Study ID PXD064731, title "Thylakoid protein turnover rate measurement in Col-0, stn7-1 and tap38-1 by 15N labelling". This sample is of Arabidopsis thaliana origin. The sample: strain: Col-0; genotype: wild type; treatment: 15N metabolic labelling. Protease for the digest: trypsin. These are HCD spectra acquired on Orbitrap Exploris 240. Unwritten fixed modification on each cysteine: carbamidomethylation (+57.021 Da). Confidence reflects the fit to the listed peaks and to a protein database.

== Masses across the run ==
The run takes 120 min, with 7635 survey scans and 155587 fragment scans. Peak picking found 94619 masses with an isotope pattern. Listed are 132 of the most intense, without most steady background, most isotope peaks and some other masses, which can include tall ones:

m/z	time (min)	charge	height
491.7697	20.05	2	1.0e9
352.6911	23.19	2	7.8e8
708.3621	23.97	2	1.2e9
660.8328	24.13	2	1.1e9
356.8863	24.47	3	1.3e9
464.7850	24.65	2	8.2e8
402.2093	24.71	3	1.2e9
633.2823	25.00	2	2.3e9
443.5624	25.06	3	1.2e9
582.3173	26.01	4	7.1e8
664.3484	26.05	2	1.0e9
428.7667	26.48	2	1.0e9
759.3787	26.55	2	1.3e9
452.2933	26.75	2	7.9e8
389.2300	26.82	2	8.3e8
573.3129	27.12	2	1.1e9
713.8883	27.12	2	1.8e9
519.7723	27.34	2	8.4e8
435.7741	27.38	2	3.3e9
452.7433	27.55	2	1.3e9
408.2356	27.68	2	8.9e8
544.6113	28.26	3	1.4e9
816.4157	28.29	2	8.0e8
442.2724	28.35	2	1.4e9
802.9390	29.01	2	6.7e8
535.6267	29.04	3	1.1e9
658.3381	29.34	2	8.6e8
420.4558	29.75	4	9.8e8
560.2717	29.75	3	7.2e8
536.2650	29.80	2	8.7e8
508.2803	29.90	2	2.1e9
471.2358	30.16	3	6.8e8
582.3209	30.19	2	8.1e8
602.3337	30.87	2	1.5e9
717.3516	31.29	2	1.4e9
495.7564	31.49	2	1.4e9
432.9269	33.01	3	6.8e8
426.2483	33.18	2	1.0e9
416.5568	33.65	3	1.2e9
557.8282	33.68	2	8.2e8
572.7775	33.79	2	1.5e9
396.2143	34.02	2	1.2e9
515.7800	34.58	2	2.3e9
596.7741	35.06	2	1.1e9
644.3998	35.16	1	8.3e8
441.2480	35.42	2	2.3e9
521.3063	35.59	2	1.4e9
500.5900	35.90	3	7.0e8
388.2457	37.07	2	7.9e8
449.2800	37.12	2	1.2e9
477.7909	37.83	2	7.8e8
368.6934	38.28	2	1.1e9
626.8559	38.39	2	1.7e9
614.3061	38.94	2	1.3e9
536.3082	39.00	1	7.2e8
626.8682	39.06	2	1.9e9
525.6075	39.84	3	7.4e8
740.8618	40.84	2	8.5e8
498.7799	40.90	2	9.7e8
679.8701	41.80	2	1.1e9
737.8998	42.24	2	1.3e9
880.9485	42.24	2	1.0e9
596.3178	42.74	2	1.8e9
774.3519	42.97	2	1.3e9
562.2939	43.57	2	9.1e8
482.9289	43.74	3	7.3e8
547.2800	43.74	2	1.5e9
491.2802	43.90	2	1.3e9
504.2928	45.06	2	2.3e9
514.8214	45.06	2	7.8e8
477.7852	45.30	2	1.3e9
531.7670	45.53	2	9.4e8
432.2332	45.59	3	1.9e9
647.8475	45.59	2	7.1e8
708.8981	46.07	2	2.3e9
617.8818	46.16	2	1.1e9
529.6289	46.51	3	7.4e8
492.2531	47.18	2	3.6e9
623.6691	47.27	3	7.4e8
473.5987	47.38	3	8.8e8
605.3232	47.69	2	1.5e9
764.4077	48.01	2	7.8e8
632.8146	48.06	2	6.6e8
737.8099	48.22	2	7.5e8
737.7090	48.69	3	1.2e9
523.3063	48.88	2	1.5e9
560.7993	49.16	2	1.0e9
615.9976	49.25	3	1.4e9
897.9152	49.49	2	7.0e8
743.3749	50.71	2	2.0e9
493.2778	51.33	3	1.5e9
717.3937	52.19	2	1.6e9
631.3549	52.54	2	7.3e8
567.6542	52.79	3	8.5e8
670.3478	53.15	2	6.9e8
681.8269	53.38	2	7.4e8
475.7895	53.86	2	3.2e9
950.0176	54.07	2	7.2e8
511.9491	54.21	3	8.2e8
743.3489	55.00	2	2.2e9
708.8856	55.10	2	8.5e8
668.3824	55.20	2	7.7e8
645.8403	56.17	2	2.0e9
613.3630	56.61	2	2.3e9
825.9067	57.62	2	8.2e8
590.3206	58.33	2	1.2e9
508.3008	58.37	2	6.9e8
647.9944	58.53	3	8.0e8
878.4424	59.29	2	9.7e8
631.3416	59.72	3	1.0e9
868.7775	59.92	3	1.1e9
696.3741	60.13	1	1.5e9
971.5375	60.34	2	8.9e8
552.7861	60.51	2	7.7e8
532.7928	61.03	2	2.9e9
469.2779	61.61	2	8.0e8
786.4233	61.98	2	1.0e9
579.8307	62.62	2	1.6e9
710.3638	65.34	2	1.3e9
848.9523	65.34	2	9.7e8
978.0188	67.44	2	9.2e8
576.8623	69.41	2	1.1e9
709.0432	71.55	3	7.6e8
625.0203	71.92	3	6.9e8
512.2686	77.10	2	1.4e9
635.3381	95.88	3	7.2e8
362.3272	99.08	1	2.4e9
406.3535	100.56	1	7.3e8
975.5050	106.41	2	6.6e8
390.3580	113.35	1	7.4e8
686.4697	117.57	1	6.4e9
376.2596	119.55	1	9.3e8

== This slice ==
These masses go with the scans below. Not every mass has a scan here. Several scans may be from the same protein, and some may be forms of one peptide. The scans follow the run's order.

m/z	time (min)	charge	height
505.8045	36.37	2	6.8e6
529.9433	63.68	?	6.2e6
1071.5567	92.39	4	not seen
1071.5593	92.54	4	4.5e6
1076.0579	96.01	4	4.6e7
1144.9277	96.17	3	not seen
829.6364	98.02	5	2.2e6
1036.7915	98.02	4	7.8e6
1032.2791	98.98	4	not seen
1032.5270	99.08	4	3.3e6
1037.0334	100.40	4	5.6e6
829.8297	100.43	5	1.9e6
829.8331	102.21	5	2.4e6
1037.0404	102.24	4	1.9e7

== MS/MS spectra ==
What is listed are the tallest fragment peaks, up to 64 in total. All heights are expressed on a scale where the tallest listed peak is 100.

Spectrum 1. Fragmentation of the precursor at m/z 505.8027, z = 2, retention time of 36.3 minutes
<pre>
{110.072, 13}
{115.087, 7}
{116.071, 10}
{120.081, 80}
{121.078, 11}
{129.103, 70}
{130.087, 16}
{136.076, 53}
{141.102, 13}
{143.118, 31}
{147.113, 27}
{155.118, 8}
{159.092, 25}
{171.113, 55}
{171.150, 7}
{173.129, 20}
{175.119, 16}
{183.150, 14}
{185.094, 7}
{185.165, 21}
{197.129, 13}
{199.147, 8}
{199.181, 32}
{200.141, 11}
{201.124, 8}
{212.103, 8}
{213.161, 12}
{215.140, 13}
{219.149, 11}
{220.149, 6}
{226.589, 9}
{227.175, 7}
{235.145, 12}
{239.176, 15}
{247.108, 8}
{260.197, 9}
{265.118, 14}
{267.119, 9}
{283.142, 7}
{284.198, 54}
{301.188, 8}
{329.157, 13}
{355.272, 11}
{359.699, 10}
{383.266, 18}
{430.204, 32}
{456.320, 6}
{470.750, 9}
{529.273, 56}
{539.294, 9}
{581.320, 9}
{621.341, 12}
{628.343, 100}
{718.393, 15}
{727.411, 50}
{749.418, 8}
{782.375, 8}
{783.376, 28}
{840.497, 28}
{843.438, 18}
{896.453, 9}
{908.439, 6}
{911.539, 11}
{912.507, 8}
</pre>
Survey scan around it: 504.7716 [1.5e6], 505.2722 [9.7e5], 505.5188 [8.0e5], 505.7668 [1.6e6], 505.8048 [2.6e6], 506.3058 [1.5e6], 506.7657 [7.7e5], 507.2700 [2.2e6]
Annotation:
* 143.118 = a2
* 171.113 = b2
* 175.119 = y1
* 284.198 = b3
* 329.157 = y3
* 355.272 = a4
* 383.266 = b4
* 430.204 = y4
* 529.273 = y5
* 628.343 = y6
* 727.411 = y7
* 840.497 = y8
* 911.539 = y9
Suggested sequence: VALVVVTGD[Dehydrated]R
Confidence: 0.85
Other candidates: none of these, probability 0.15
Source protein: ATP synthase gamma chain 1, chloroplastic (ATPC1, Q01908)

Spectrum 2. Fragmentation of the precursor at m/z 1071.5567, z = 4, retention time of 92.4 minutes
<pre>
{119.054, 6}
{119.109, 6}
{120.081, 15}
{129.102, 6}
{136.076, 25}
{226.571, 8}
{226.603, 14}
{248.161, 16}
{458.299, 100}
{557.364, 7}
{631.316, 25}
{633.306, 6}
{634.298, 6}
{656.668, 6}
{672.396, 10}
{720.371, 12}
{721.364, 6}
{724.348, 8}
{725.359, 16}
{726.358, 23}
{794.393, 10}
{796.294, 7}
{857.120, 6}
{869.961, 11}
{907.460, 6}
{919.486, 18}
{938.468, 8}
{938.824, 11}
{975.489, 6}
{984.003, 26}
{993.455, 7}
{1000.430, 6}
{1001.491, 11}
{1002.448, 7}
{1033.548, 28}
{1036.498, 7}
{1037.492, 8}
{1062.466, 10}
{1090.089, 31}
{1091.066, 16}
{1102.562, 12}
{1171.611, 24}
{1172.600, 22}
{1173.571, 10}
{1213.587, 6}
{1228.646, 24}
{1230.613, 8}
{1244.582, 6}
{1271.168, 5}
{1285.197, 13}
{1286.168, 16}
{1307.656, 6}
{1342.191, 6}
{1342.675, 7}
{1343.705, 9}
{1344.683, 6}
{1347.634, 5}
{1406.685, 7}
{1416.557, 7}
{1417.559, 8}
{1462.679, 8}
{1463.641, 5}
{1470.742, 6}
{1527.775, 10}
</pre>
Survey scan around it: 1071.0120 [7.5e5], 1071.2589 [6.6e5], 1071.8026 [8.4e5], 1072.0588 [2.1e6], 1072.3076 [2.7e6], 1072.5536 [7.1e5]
Annotation:
* 120.081 = imm F
* 129.102 = y1-H2O
* 136.076 = imm Y
* 248.161 = y2
* 458.299 = y4
* 557.364 = y5
* 672.396 = y6
* 857.120 = b23^3+
* 869.961 = b16^2+
* 919.486 = b17^2+
* 975.489 = b18-NH3^2+
* 984.003 = b18^2+
* 1033.548 = b19^2+
* 1090.089 = b20^2+
* 1102.562 = y10
* 1171.611 = b21^2+
* 1213.587 = y11-NH3
* 1228.646 = b22^2+
* 1230.613 = y11
* 1285.197 = b23^2+
* 1342.191 = b24^2+
* 1343.705 = y12
* 1470.742 = b26^2+
Suggested sequence: RAQEAVVN[Ammonia-loss]GRPFSETLVEVLYNINEQLQTDDVDVPLTK
Confidence: 0.15
Other candidates: RAQ[Ammonia-loss]EAVVNGRPFSETLVEVLYNINEQLQTDDVDVPLTK, probability 0.10; none of these, probability 0.75
The peaks do not settle the modification site.
Source protein: ATP synthase gamma chain 1, chloroplastic (ATPC1, Q01908), if the peptide is right

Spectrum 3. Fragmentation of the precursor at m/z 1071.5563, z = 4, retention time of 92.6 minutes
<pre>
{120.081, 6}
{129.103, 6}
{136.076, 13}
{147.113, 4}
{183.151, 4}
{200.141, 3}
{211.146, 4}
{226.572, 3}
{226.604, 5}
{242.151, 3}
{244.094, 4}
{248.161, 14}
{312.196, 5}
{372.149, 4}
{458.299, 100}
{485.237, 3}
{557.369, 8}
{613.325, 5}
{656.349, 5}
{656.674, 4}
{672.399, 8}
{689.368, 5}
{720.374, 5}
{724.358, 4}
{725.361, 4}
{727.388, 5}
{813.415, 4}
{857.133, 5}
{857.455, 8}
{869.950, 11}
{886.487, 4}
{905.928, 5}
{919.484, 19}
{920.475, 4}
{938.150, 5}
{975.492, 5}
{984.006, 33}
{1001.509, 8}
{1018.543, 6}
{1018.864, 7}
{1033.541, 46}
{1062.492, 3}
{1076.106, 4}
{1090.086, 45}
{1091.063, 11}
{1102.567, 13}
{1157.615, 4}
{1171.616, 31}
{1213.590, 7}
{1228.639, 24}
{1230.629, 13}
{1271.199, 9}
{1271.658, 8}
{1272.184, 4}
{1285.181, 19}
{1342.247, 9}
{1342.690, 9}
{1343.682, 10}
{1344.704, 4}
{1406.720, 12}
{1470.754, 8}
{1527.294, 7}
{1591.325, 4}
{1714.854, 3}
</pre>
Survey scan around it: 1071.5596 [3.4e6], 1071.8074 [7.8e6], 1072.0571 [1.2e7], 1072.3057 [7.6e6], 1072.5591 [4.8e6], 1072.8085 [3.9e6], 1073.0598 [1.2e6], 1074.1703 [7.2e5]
Annotation:
* 120.081 = imm F
* 129.103 = y1-H2O
* 136.076 = imm Y
* 147.113 = y1
* 183.151 = internal PL-CO
* 211.146 = internal PL
* 242.151 = internal QL
* 244.094 = internal NE
* 248.161 = y2
* 458.299 = y4
* 485.237 = internal INEQ
* 557.369 = y5
* 613.325 = b17^3+
* 672.399 = y6
* 689.368 = b19^3+
* 727.388 = y13-H2O^2+
* 813.415 = b15^2+
* 869.950 = b16^2+
* 886.487 = y8
* 919.484 = b17^2+
* 938.150 = b25^3+
* 975.492 = b18-NH3^2+
* 984.006 = b18^2+
* 1001.509 = y9
* 1018.543 = b27^3+
* 1033.541 = b19^2+
* 1090.086 = b20^2+
* 1102.567 = y10
* 1171.616 = b21^2+
* 1213.590 = y11-NH3
* 1228.639 = b22^2+
* 1230.629 = y11
* 1285.181 = b23^2+
* 1406.720 = b25^2+
* 1470.754 = b26^2+
* 1527.294 = b27^2+
* 1591.325 = b28^2+
* 1714.854 = y15
Suggested sequence: RAQEAVVN[Ammonia-loss]GRPFSETLVEVLYNINEQLQTDDVDVPLTK
Confidence: 0.40
Other candidates: RAQ[Ammonia-loss]EAVVNGRPFSETLVEVLYNINEQLQTDDVDVPLTK, probability 0.30; none of these, probability 0.30
The peaks do not settle the modification site.
Source protein: ATP synthase gamma chain 1, chloroplastic (ATPC1, Q01908), if the peptide is right

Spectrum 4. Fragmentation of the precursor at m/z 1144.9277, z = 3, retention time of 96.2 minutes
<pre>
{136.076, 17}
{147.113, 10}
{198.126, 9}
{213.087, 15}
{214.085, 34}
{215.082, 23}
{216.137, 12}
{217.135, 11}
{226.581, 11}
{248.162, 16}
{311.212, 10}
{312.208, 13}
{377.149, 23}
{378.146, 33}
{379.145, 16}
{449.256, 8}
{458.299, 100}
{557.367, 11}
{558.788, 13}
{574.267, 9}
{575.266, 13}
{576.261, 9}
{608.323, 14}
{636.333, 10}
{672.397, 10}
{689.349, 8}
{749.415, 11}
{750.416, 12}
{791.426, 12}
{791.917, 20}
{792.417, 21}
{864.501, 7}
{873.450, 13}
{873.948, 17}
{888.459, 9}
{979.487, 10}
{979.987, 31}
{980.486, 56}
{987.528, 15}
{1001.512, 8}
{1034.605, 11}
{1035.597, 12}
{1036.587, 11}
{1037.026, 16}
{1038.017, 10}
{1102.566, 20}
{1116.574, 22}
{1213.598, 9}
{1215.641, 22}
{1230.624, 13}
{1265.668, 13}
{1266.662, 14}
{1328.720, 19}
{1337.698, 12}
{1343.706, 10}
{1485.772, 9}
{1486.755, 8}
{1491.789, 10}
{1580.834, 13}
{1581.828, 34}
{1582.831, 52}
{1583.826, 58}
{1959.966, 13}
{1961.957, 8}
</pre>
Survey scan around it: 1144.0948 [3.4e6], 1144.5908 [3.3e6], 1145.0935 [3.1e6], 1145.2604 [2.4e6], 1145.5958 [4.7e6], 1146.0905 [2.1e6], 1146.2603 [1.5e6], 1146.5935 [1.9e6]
Annotation:
* 136.076 = imm Y
* 147.113 = y1
* 248.162 = y2
* 458.299 = y4
* 557.367 = y5
* 558.788 = b10^2+
* 608.323 = b11^2+
* 672.397 = y6
* 888.459 = b8
* 987.528 = b9
* 1001.512 = y9
* 1037.026 = b18-NH3^2+
* 1102.566 = y10
* 1116.574 = b10
* 1213.598 = y11-NH3
* 1215.641 = b11
* 1230.624 = y11
* 1328.720 = b12
* 1343.706 = y12
* 1491.789 = b13
Suggested sequence: GRPFSETLVEVLYNINEQLQTDDVDVPLTK
Confidence: 0.99
Other candidates: none in contention
Source protein: ATP synthase gamma chain 1, chloroplastic (ATPC1, Q01908)

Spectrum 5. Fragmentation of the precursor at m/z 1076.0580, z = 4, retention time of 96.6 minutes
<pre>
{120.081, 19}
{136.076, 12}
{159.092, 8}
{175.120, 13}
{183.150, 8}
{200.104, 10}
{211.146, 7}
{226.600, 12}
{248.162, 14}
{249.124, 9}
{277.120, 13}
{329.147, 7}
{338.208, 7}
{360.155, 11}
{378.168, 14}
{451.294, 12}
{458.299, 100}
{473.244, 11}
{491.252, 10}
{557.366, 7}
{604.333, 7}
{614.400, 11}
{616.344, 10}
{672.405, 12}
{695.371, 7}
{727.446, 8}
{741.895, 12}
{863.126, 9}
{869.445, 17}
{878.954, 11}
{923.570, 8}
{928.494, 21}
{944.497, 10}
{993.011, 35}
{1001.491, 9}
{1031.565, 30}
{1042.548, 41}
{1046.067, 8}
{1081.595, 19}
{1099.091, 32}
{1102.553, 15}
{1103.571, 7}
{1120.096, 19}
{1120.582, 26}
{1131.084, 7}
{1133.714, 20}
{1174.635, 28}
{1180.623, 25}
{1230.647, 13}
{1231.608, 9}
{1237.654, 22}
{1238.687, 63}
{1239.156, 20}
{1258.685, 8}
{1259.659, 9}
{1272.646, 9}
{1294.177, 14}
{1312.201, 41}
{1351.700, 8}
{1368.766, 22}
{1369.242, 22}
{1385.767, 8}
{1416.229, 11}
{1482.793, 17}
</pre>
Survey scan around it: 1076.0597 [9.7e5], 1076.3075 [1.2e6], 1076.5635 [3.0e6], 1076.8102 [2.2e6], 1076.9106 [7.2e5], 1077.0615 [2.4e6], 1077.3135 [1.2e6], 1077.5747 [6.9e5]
Relative to scan 4, the neutral mass is about 868.44 Da heavier. Shared peaks include scan 4's y2, y4, y5, y6 and y10. Shifted by that mass, divided by the ion's charge: scan 4's b10^2+ to 993.011 (b18^2+ here), b11^2+ to 1042.548 (b19^2+ here).
Annotation:
* 120.081 = imm F
* 136.076 = imm Y
* 248.162 = y2
* 329.147 = internal AQE
* 458.299 = y4
* 557.366 = y5
* 672.405 = y6
* 695.371 = b19^3+
* 863.126 = b23^3+
* 869.445 = b8
* 878.954 = b16^2+
* 928.494 = b17^2+
* 993.011 = b18^2+
* 1042.548 = b19^2+
* 1099.091 = b20^2+
* 1102.553 = y10
* 1180.623 = b21^2+
* 1237.654 = b22^2+
* 1294.177 = b23^2+
Suggested sequence: RAQEAVVN[Deamidated]GRPFSETLVEVLYNINEQLQTDDVDVPLTK
Confidence: 0.80
Other candidates: none of these, probability 0.20
Source protein: ATP synthase gamma chain 1, chloroplastic (ATPC1, Q01908), if the peptide is right

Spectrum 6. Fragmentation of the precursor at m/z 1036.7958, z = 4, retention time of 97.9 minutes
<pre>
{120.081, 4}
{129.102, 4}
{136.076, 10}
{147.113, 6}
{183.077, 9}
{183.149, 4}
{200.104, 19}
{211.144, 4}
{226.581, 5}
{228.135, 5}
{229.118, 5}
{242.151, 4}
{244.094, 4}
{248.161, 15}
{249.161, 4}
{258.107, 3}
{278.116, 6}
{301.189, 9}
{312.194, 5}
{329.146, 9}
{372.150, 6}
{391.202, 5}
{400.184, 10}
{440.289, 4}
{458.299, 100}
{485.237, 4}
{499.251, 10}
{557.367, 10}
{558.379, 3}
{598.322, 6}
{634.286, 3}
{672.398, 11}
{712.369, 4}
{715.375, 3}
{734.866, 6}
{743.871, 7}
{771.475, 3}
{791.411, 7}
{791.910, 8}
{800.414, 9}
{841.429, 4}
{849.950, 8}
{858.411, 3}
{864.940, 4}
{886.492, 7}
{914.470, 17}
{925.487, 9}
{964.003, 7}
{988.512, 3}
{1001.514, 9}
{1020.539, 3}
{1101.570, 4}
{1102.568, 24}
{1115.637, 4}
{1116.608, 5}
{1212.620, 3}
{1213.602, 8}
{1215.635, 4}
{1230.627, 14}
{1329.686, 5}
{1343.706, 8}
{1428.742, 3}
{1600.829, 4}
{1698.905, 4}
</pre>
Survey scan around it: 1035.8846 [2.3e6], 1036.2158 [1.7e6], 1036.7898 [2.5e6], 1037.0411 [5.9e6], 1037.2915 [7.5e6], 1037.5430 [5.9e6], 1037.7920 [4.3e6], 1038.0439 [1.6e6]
Relative to scan 4, the neutral mass is about 711.39 Da heavier. Recurring here: that scan's y2, y4, y5, y6, y9, y10, y11 and y12. Shifted by that mass, divided by the ion's charge: that scan's b10^2+ to 914.470 (b17^2+ here), b11^2+ to 964.003 (b18^2+ here).
Annotation:
* 120.081 = imm F
* 129.102 = y1-H2O
* 136.076 = imm Y
* 147.113 = y1
* 183.077 = b2-NH3
* 183.149 = internal PL-CO
* 200.104 = b2
* 211.144 = internal PL
* 228.135 = internal NI
* 229.118 = internal VE
* 242.151 = internal QL
* 244.094 = internal NE
* 248.161 = y2
* 278.116 = internal YN
* 312.194 = internal PLT
* 329.146 = b3
* 372.150 = internal NEQ
* 391.202 = internal LYN
* 400.184 = b4
* 440.289 = y4-H2O
* 458.299 = y4
* 485.237 = internal INEQ
* 499.251 = b5
* 557.367 = y5
* 598.322 = b6
* 672.398 = y6
* 712.369 = b7
* 734.866 = b14-H2O^2+
* 743.871 = b14^2+
* 791.411 = b15-H2O^2+
* 791.910 = b15-H2O^2+ isotope
* 800.414 = b15^2+
* 841.429 = b16-NH3^2+
* 849.950 = b16^2+
* 886.492 = y8
* 914.470 = b17^2+
* 925.487 = b9
* 964.003 = b18^2+
* 1001.514 = y9
* 1020.539 = b19^2+
* 1102.568 = y10
* 1212.620 = y11-H2O
* 1213.602 = y11-NH3
* 1215.635 = b22^2+
* 1230.627 = y11
* 1343.706 = y12
Suggested sequence: AQEAVVNGRPFSETLVEVLYNINEQLQTDDVDVPLTK
Confidence: 0.99
Other candidates: none in contention
Source protein: ATP synthase gamma chain 1, chloroplastic (ATPC1, Q01908)

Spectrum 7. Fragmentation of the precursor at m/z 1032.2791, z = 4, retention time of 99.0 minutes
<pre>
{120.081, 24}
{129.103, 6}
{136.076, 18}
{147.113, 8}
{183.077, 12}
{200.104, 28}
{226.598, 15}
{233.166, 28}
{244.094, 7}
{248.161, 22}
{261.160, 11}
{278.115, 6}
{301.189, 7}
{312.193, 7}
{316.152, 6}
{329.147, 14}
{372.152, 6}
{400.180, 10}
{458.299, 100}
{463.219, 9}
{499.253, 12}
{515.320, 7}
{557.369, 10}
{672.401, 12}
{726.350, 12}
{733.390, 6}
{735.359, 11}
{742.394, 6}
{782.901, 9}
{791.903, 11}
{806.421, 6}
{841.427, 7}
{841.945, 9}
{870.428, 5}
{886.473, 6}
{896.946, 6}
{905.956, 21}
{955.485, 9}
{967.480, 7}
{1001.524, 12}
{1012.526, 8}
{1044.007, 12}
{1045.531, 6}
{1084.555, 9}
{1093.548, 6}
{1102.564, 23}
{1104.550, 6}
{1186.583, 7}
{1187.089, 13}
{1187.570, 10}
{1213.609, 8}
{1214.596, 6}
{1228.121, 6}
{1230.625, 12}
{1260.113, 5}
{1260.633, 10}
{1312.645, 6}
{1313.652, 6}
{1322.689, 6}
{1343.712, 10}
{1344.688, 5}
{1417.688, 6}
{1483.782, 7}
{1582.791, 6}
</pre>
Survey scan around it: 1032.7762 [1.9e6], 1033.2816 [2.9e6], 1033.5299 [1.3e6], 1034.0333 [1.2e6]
Annotation: no ion series assigned
Suggested sequence: not identified

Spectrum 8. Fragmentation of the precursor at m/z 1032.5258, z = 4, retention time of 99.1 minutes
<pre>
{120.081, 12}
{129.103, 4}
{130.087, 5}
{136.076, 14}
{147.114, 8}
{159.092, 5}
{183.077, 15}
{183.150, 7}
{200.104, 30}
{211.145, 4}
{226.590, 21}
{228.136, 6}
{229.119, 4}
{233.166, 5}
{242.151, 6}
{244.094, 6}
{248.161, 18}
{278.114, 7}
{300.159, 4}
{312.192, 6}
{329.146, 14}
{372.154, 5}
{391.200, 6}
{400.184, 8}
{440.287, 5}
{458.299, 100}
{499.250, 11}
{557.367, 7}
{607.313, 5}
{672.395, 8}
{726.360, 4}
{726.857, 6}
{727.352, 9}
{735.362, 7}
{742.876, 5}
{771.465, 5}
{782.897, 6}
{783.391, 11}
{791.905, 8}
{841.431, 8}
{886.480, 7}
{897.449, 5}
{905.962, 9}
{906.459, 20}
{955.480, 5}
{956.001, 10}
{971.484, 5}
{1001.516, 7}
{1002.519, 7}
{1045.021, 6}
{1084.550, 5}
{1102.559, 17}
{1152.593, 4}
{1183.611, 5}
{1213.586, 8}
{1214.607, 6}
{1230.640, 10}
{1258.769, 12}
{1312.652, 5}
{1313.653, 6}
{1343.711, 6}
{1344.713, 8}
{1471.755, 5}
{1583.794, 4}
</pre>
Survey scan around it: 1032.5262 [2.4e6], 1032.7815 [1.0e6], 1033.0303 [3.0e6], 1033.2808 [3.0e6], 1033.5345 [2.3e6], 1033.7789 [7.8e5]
Compared with scan 6, this peptide measures about 17.08 Da lighter. The peaks in common include scan 6's y4, y5, y6, y8, y9, y10, y11 and y12. Shifted by that mass, divided by the ion's charge: that scan's b18^2+ to 955.480.
Annotation:
* 120.081 = imm F
* 129.103 = y1-H2O
* 130.087 = y1-NH3
* 136.076 = imm Y
* 147.114 = y1
* 183.077 = b2-NH3
* 183.150 = internal PL-CO
* 200.104 = b2
* 211.145 = internal PL
* 228.136 = internal NI
* 229.119 = internal VE
* 242.151 = internal QL
* 244.094 = internal NE
* 248.161 = y2
* 278.114 = internal YN
* 300.159 = internal EAV
* 312.192 = internal PLT
* 329.146 = b3
* 372.154 = internal NEQ
* 391.200 = internal LYN
* 400.184 = b4
* 440.287 = y4-H2O
* 458.299 = y4
* 499.250 = b5
* 557.367 = y5
* 607.313 = y11-NH3^2+
* 672.395 = y6
* 726.360 = b14-H2O^2+
* 726.857 = b14-H2O^2+ isotope
* 727.352 = b14-H2O^2+ 2nd isotope
* 735.362 = b14^2+
* 771.465 = y7
* 782.897 = b15-H2O^2+
* 783.391 = b15-NH3^2+
* 791.905 = b15^2+
* 841.431 = b16^2+
* 886.480 = y8
* 897.449 = b17-NH3^2+
* 905.962 = b17^2+
* 955.480 = b18^2+
* 971.484 = y17^2+
* 1001.516 = y9
* 1002.519 = y9 isotope
* 1084.550 = y10-H2O
* 1102.559 = y10
* 1152.593 = b11
* 1213.586 = y11-NH3
* 1214.607 = y21-H2O^2+
* 1230.640 = y11
* 1343.711 = y12
* 1344.713 = y12 isotope
* 1471.755 = y13
* 1583.794 = y14-NH3
Suggested sequence: AQEAVVN[Ammonia-loss]GRPFSETLVEVLYNINEQLQTDDVDVPLTK
Confidence: 0.65
Other candidates: none of these, probability 0.35
Source protein: ATP synthase gamma chain 1, chloroplastic (ATPC1, Q01908), if the peptide is right

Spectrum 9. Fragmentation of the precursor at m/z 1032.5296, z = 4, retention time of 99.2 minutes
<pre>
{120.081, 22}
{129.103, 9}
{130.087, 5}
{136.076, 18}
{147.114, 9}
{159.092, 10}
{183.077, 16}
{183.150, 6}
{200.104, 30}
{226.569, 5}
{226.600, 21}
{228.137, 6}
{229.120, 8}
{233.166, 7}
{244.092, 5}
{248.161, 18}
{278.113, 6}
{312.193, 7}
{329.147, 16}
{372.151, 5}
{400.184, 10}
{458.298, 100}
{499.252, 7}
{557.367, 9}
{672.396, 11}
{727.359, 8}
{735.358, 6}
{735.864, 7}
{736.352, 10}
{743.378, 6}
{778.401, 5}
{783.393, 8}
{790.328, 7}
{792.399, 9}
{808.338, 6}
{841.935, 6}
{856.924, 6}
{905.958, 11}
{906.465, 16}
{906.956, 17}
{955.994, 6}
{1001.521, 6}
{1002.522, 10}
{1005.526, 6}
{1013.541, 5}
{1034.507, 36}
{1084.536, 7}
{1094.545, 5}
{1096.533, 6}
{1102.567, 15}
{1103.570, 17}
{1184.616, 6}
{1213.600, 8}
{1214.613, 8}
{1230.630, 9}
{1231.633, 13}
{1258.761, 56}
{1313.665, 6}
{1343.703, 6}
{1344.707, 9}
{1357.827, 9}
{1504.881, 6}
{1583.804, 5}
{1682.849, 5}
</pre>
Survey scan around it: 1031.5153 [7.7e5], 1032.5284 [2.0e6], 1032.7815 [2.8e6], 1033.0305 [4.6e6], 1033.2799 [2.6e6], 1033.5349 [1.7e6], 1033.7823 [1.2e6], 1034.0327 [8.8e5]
Annotation:
* 120.081 = imm F
* 129.103 = y1-H2O
* 130.087 = y1-NH3
* 136.076 = imm Y
* 147.114 = y1
* 183.077 = b2-NH3
* 200.104 = b2
* 228.137 = internal NI
* 229.120 = internal VE
* 244.092 = internal NE
* 248.161 = y2
* 278.113 = internal YN
* 312.193 = internal PLT
* 329.147 = b3
* 372.151 = internal NEQ
* 400.184 = b4
* 458.298 = y4
* 499.252 = b5
* 557.367 = y5
* 672.396 = y6
* 735.358 = b14^2+
* 735.864 = b14^2+ isotope
* 783.393 = b15-NH3^2+
* 792.399 = y14-NH3^2+
* 905.958 = b17^2+
* 906.465 = b17^2+ isotope
* 1001.521 = y9
* 1102.567 = y10
* 1103.570 = y10 isotope
* 1213.600 = y11-NH3
* 1214.613 = y21-H2O^2+
* 1230.630 = y11
* 1231.633 = y11 isotope
* 1343.703 = y12
* 1344.707 = y12 isotope
Suggested sequence: AQEAVVN[Ammonia-loss]GRPFSETLVEVLYNINEQLQTDDVDVPLTK
Confidence: 0.30
Other candidates: none of these, probability 0.70
Source protein: ATP synthase gamma chain 1, chloroplastic (ATPC1, Q01908), if the peptide is right

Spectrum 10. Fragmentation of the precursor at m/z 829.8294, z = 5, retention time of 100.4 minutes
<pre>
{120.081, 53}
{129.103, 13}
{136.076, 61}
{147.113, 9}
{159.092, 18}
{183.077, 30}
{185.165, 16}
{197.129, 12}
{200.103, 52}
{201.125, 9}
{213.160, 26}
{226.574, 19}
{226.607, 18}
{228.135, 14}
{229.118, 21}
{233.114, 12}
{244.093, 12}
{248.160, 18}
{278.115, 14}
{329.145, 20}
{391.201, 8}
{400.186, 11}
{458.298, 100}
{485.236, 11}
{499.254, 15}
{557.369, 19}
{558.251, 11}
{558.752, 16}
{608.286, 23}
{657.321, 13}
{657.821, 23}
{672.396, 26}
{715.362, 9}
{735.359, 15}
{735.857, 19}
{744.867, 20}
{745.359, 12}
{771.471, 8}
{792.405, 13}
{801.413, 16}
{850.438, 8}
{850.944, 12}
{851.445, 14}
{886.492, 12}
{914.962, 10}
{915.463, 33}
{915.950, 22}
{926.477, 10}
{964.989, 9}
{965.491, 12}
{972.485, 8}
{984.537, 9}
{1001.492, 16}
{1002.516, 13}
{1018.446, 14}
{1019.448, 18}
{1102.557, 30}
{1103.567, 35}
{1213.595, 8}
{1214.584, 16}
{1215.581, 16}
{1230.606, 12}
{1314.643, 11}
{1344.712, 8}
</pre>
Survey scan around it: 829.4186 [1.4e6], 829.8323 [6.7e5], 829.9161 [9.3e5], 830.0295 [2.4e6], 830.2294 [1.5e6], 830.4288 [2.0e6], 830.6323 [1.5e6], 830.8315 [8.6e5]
Against scan 6, this peptide measures about 0.96 Da heavier. The peaks in common include that scan's b5, y1, y2, y4, y5, y6, y8 and y10. Shifted by that mass, divided by the ion's charge: scan 6's b16^2+ to 850.438, b17^2+ to 914.962.
Annotation:
* 120.081 = imm F
* 129.103 = y1-H2O
* 136.076 = imm Y
* 147.113 = y1
* 183.077 = b2-NH3
* 185.165 = internal LV-CO
* 197.129 = internal VP
* 200.103 = b2
* 201.125 = internal VE-CO
* 213.160 = internal LV
* 228.135 = internal NI
* 229.118 = internal VE
* 244.093 = internal NE
* 248.160 = y2
* 278.115 = internal YN
* 329.145 = b3
* 391.201 = internal LYN
* 400.186 = b4
* 458.298 = y4
* 485.236 = internal INEQ
* 499.254 = b5
* 557.369 = y5
* 672.396 = y6
* 735.359 = b14-H2O^2+
* 735.857 = b14-NH3^2+
* 771.471 = y7
* 792.405 = y14-NH3^2+
* 850.438 = b16^2+
* 850.944 = b16^2+ isotope
* 851.445 = b16^2+ 2nd isotope
* 886.492 = y8
* 914.962 = b17^2+
* 926.477 = b9
* 1102.557 = y10
* 1103.567 = y10 isotope
* 1213.595 = y11-NH3
Suggested sequence: AQEAVVN[Deamidated]GRPFSETLVEVLYNINEQLQTDDVDVPLTK
Confidence: 0.85
Other candidates: none of these, probability 0.15
Source protein: ATP synthase gamma chain 1, chloroplastic (ATPC1, Q01908)

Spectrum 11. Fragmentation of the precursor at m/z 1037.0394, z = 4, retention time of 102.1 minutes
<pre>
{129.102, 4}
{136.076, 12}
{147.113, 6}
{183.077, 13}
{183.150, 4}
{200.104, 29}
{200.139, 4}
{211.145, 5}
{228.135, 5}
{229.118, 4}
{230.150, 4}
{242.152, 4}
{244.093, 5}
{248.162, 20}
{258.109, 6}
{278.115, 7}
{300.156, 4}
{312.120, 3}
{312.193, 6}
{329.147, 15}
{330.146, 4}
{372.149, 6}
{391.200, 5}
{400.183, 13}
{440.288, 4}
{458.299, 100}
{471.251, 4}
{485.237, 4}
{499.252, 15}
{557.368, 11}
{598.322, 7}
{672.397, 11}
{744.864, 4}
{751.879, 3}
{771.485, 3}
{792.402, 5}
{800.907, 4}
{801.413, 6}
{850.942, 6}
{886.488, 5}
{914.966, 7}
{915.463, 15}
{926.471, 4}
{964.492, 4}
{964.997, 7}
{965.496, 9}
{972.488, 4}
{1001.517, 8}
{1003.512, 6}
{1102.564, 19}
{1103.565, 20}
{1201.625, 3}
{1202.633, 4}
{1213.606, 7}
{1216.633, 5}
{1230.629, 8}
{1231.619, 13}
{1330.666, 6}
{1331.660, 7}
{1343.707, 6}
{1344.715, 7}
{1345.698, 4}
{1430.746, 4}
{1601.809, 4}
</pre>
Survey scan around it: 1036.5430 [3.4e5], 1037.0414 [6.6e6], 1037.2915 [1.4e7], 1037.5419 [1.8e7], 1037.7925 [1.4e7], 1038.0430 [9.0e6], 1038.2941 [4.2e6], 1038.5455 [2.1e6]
The same neutral mass as scan 10, at another charge, but 2 min later. Shared peaks include scan 10's b17^2+, y1, y2, y4, y5, y6, y8 and y10.
Annotation:
* 129.102 = y1-H2O
* 136.076 = imm Y
* 147.113 = y1
* 183.077 = b2-NH3
* 183.150 = internal PL-CO
* 200.104 = b2
* 200.139 = internal NI-CO
* 211.145 = internal PL
* 228.135 = internal NI
* 229.118 = internal VE
* 230.150 = y2-H2O
* 242.152 = internal QL
* 244.093 = internal NE
* 248.162 = y2
* 258.109 = internal QE
* 278.115 = internal YN
* 300.156 = internal EAV
* 312.120 = b3-NH3
* 312.193 = internal PLT
* 329.147 = b3
* 391.200 = internal LYN
* 400.183 = b4
* 440.288 = y4-H2O
* 458.299 = y4
* 485.237 = internal INEQ
* 499.252 = b5
* 557.368 = y5
* 598.322 = b6
* 672.397 = y6
* 800.907 = b15^2+
* 801.413 = b15^2+ isotope
* 886.488 = y8
* 914.966 = b17^2+
* 915.463 = b17^2+ isotope
* 926.471 = b9
* 964.492 = b18^2+
* 964.997 = b18^2+ isotope
* 965.496 = b18^2+ 2nd isotope
* 1001.517 = y9
* 1102.564 = y10
* 1103.565 = y10 isotope
* 1213.606 = y11-NH3
* 1230.629 = y11
* 1343.707 = y12
* 1344.715 = y12 isotope
* 1601.809 = y28-NH3^2+
Suggested sequence: AQEAVVN[Deamidated]GRPFSETLVEVLYNINEQLQTDDVDVPLTK
Confidence: 0.85
Other candidates: none of these, probability 0.15
Source protein: ATP synthase gamma chain 1, chloroplastic (ATPC1, Q01908)

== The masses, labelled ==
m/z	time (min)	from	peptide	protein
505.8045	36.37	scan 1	VALVVVTGD[Dehydrated]R	ATPC1
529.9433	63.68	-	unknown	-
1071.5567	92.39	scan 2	RAQEAVVN[Ammonia-loss]GRPFSETLVEVLYNINEQLQTDDVDVPLTK (only a guess)	ATPC1, if the peptide is right
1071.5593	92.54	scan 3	RAQEAVVN[Ammonia-loss]GRPFSETLVEVLYNINEQLQTDDVDVPLTK (only a guess)	ATPC1, if the peptide is right
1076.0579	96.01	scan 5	RAQEAVVN[Deamidated]GRPFSETLVEVLYNINEQLQTDDVDVPLTK (uncertain)	ATPC1, if the peptide is right
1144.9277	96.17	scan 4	GRPFSETLVEVLYNINEQLQTDDVDVPLTK	ATPC1
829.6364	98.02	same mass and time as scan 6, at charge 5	AQEAVVNGRPFSETLVEVLYNINEQLQTDDVDVPLTK	ATPC1
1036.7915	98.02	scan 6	AQEAVVNGRPFSETLVEVLYNINEQLQTDDVDVPLTK	ATPC1
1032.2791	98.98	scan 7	unknown	-
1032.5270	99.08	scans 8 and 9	AQEAVVN[Ammonia-loss]GRPFSETLVEVLYNINEQLQTDDVDVPLTK (uncertain)	ATPC1, if the peptide is right
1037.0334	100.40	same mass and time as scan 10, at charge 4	AQEAVVN[Deamidated]GRPFSETLVEVLYNINEQLQTDDVDVPLTK	ATPC1
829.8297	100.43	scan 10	AQEAVVN[Deamidated]GRPFSETLVEVLYNINEQLQTDDVDVPLTK	ATPC1
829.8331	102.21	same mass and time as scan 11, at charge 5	AQEAVVN[Deamidated]GRPFSETLVEVLYNINEQLQTDDVDVPLTK	ATPC1
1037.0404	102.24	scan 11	AQEAVVN[Deamidated]GRPFSETLVEVLYNINEQLQTDDVDVPLTK	ATPC1

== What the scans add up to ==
- Scans 1, 4, 6, 10 and 11: 3 peptides of ATP synthase gamma chain 1, chloroplastic (ATPC1, Q01908). These scans cover residues 84-120 and 127-136 of its 373 residues. Scans 2, 3, 5, 8 and 9 may belong here too.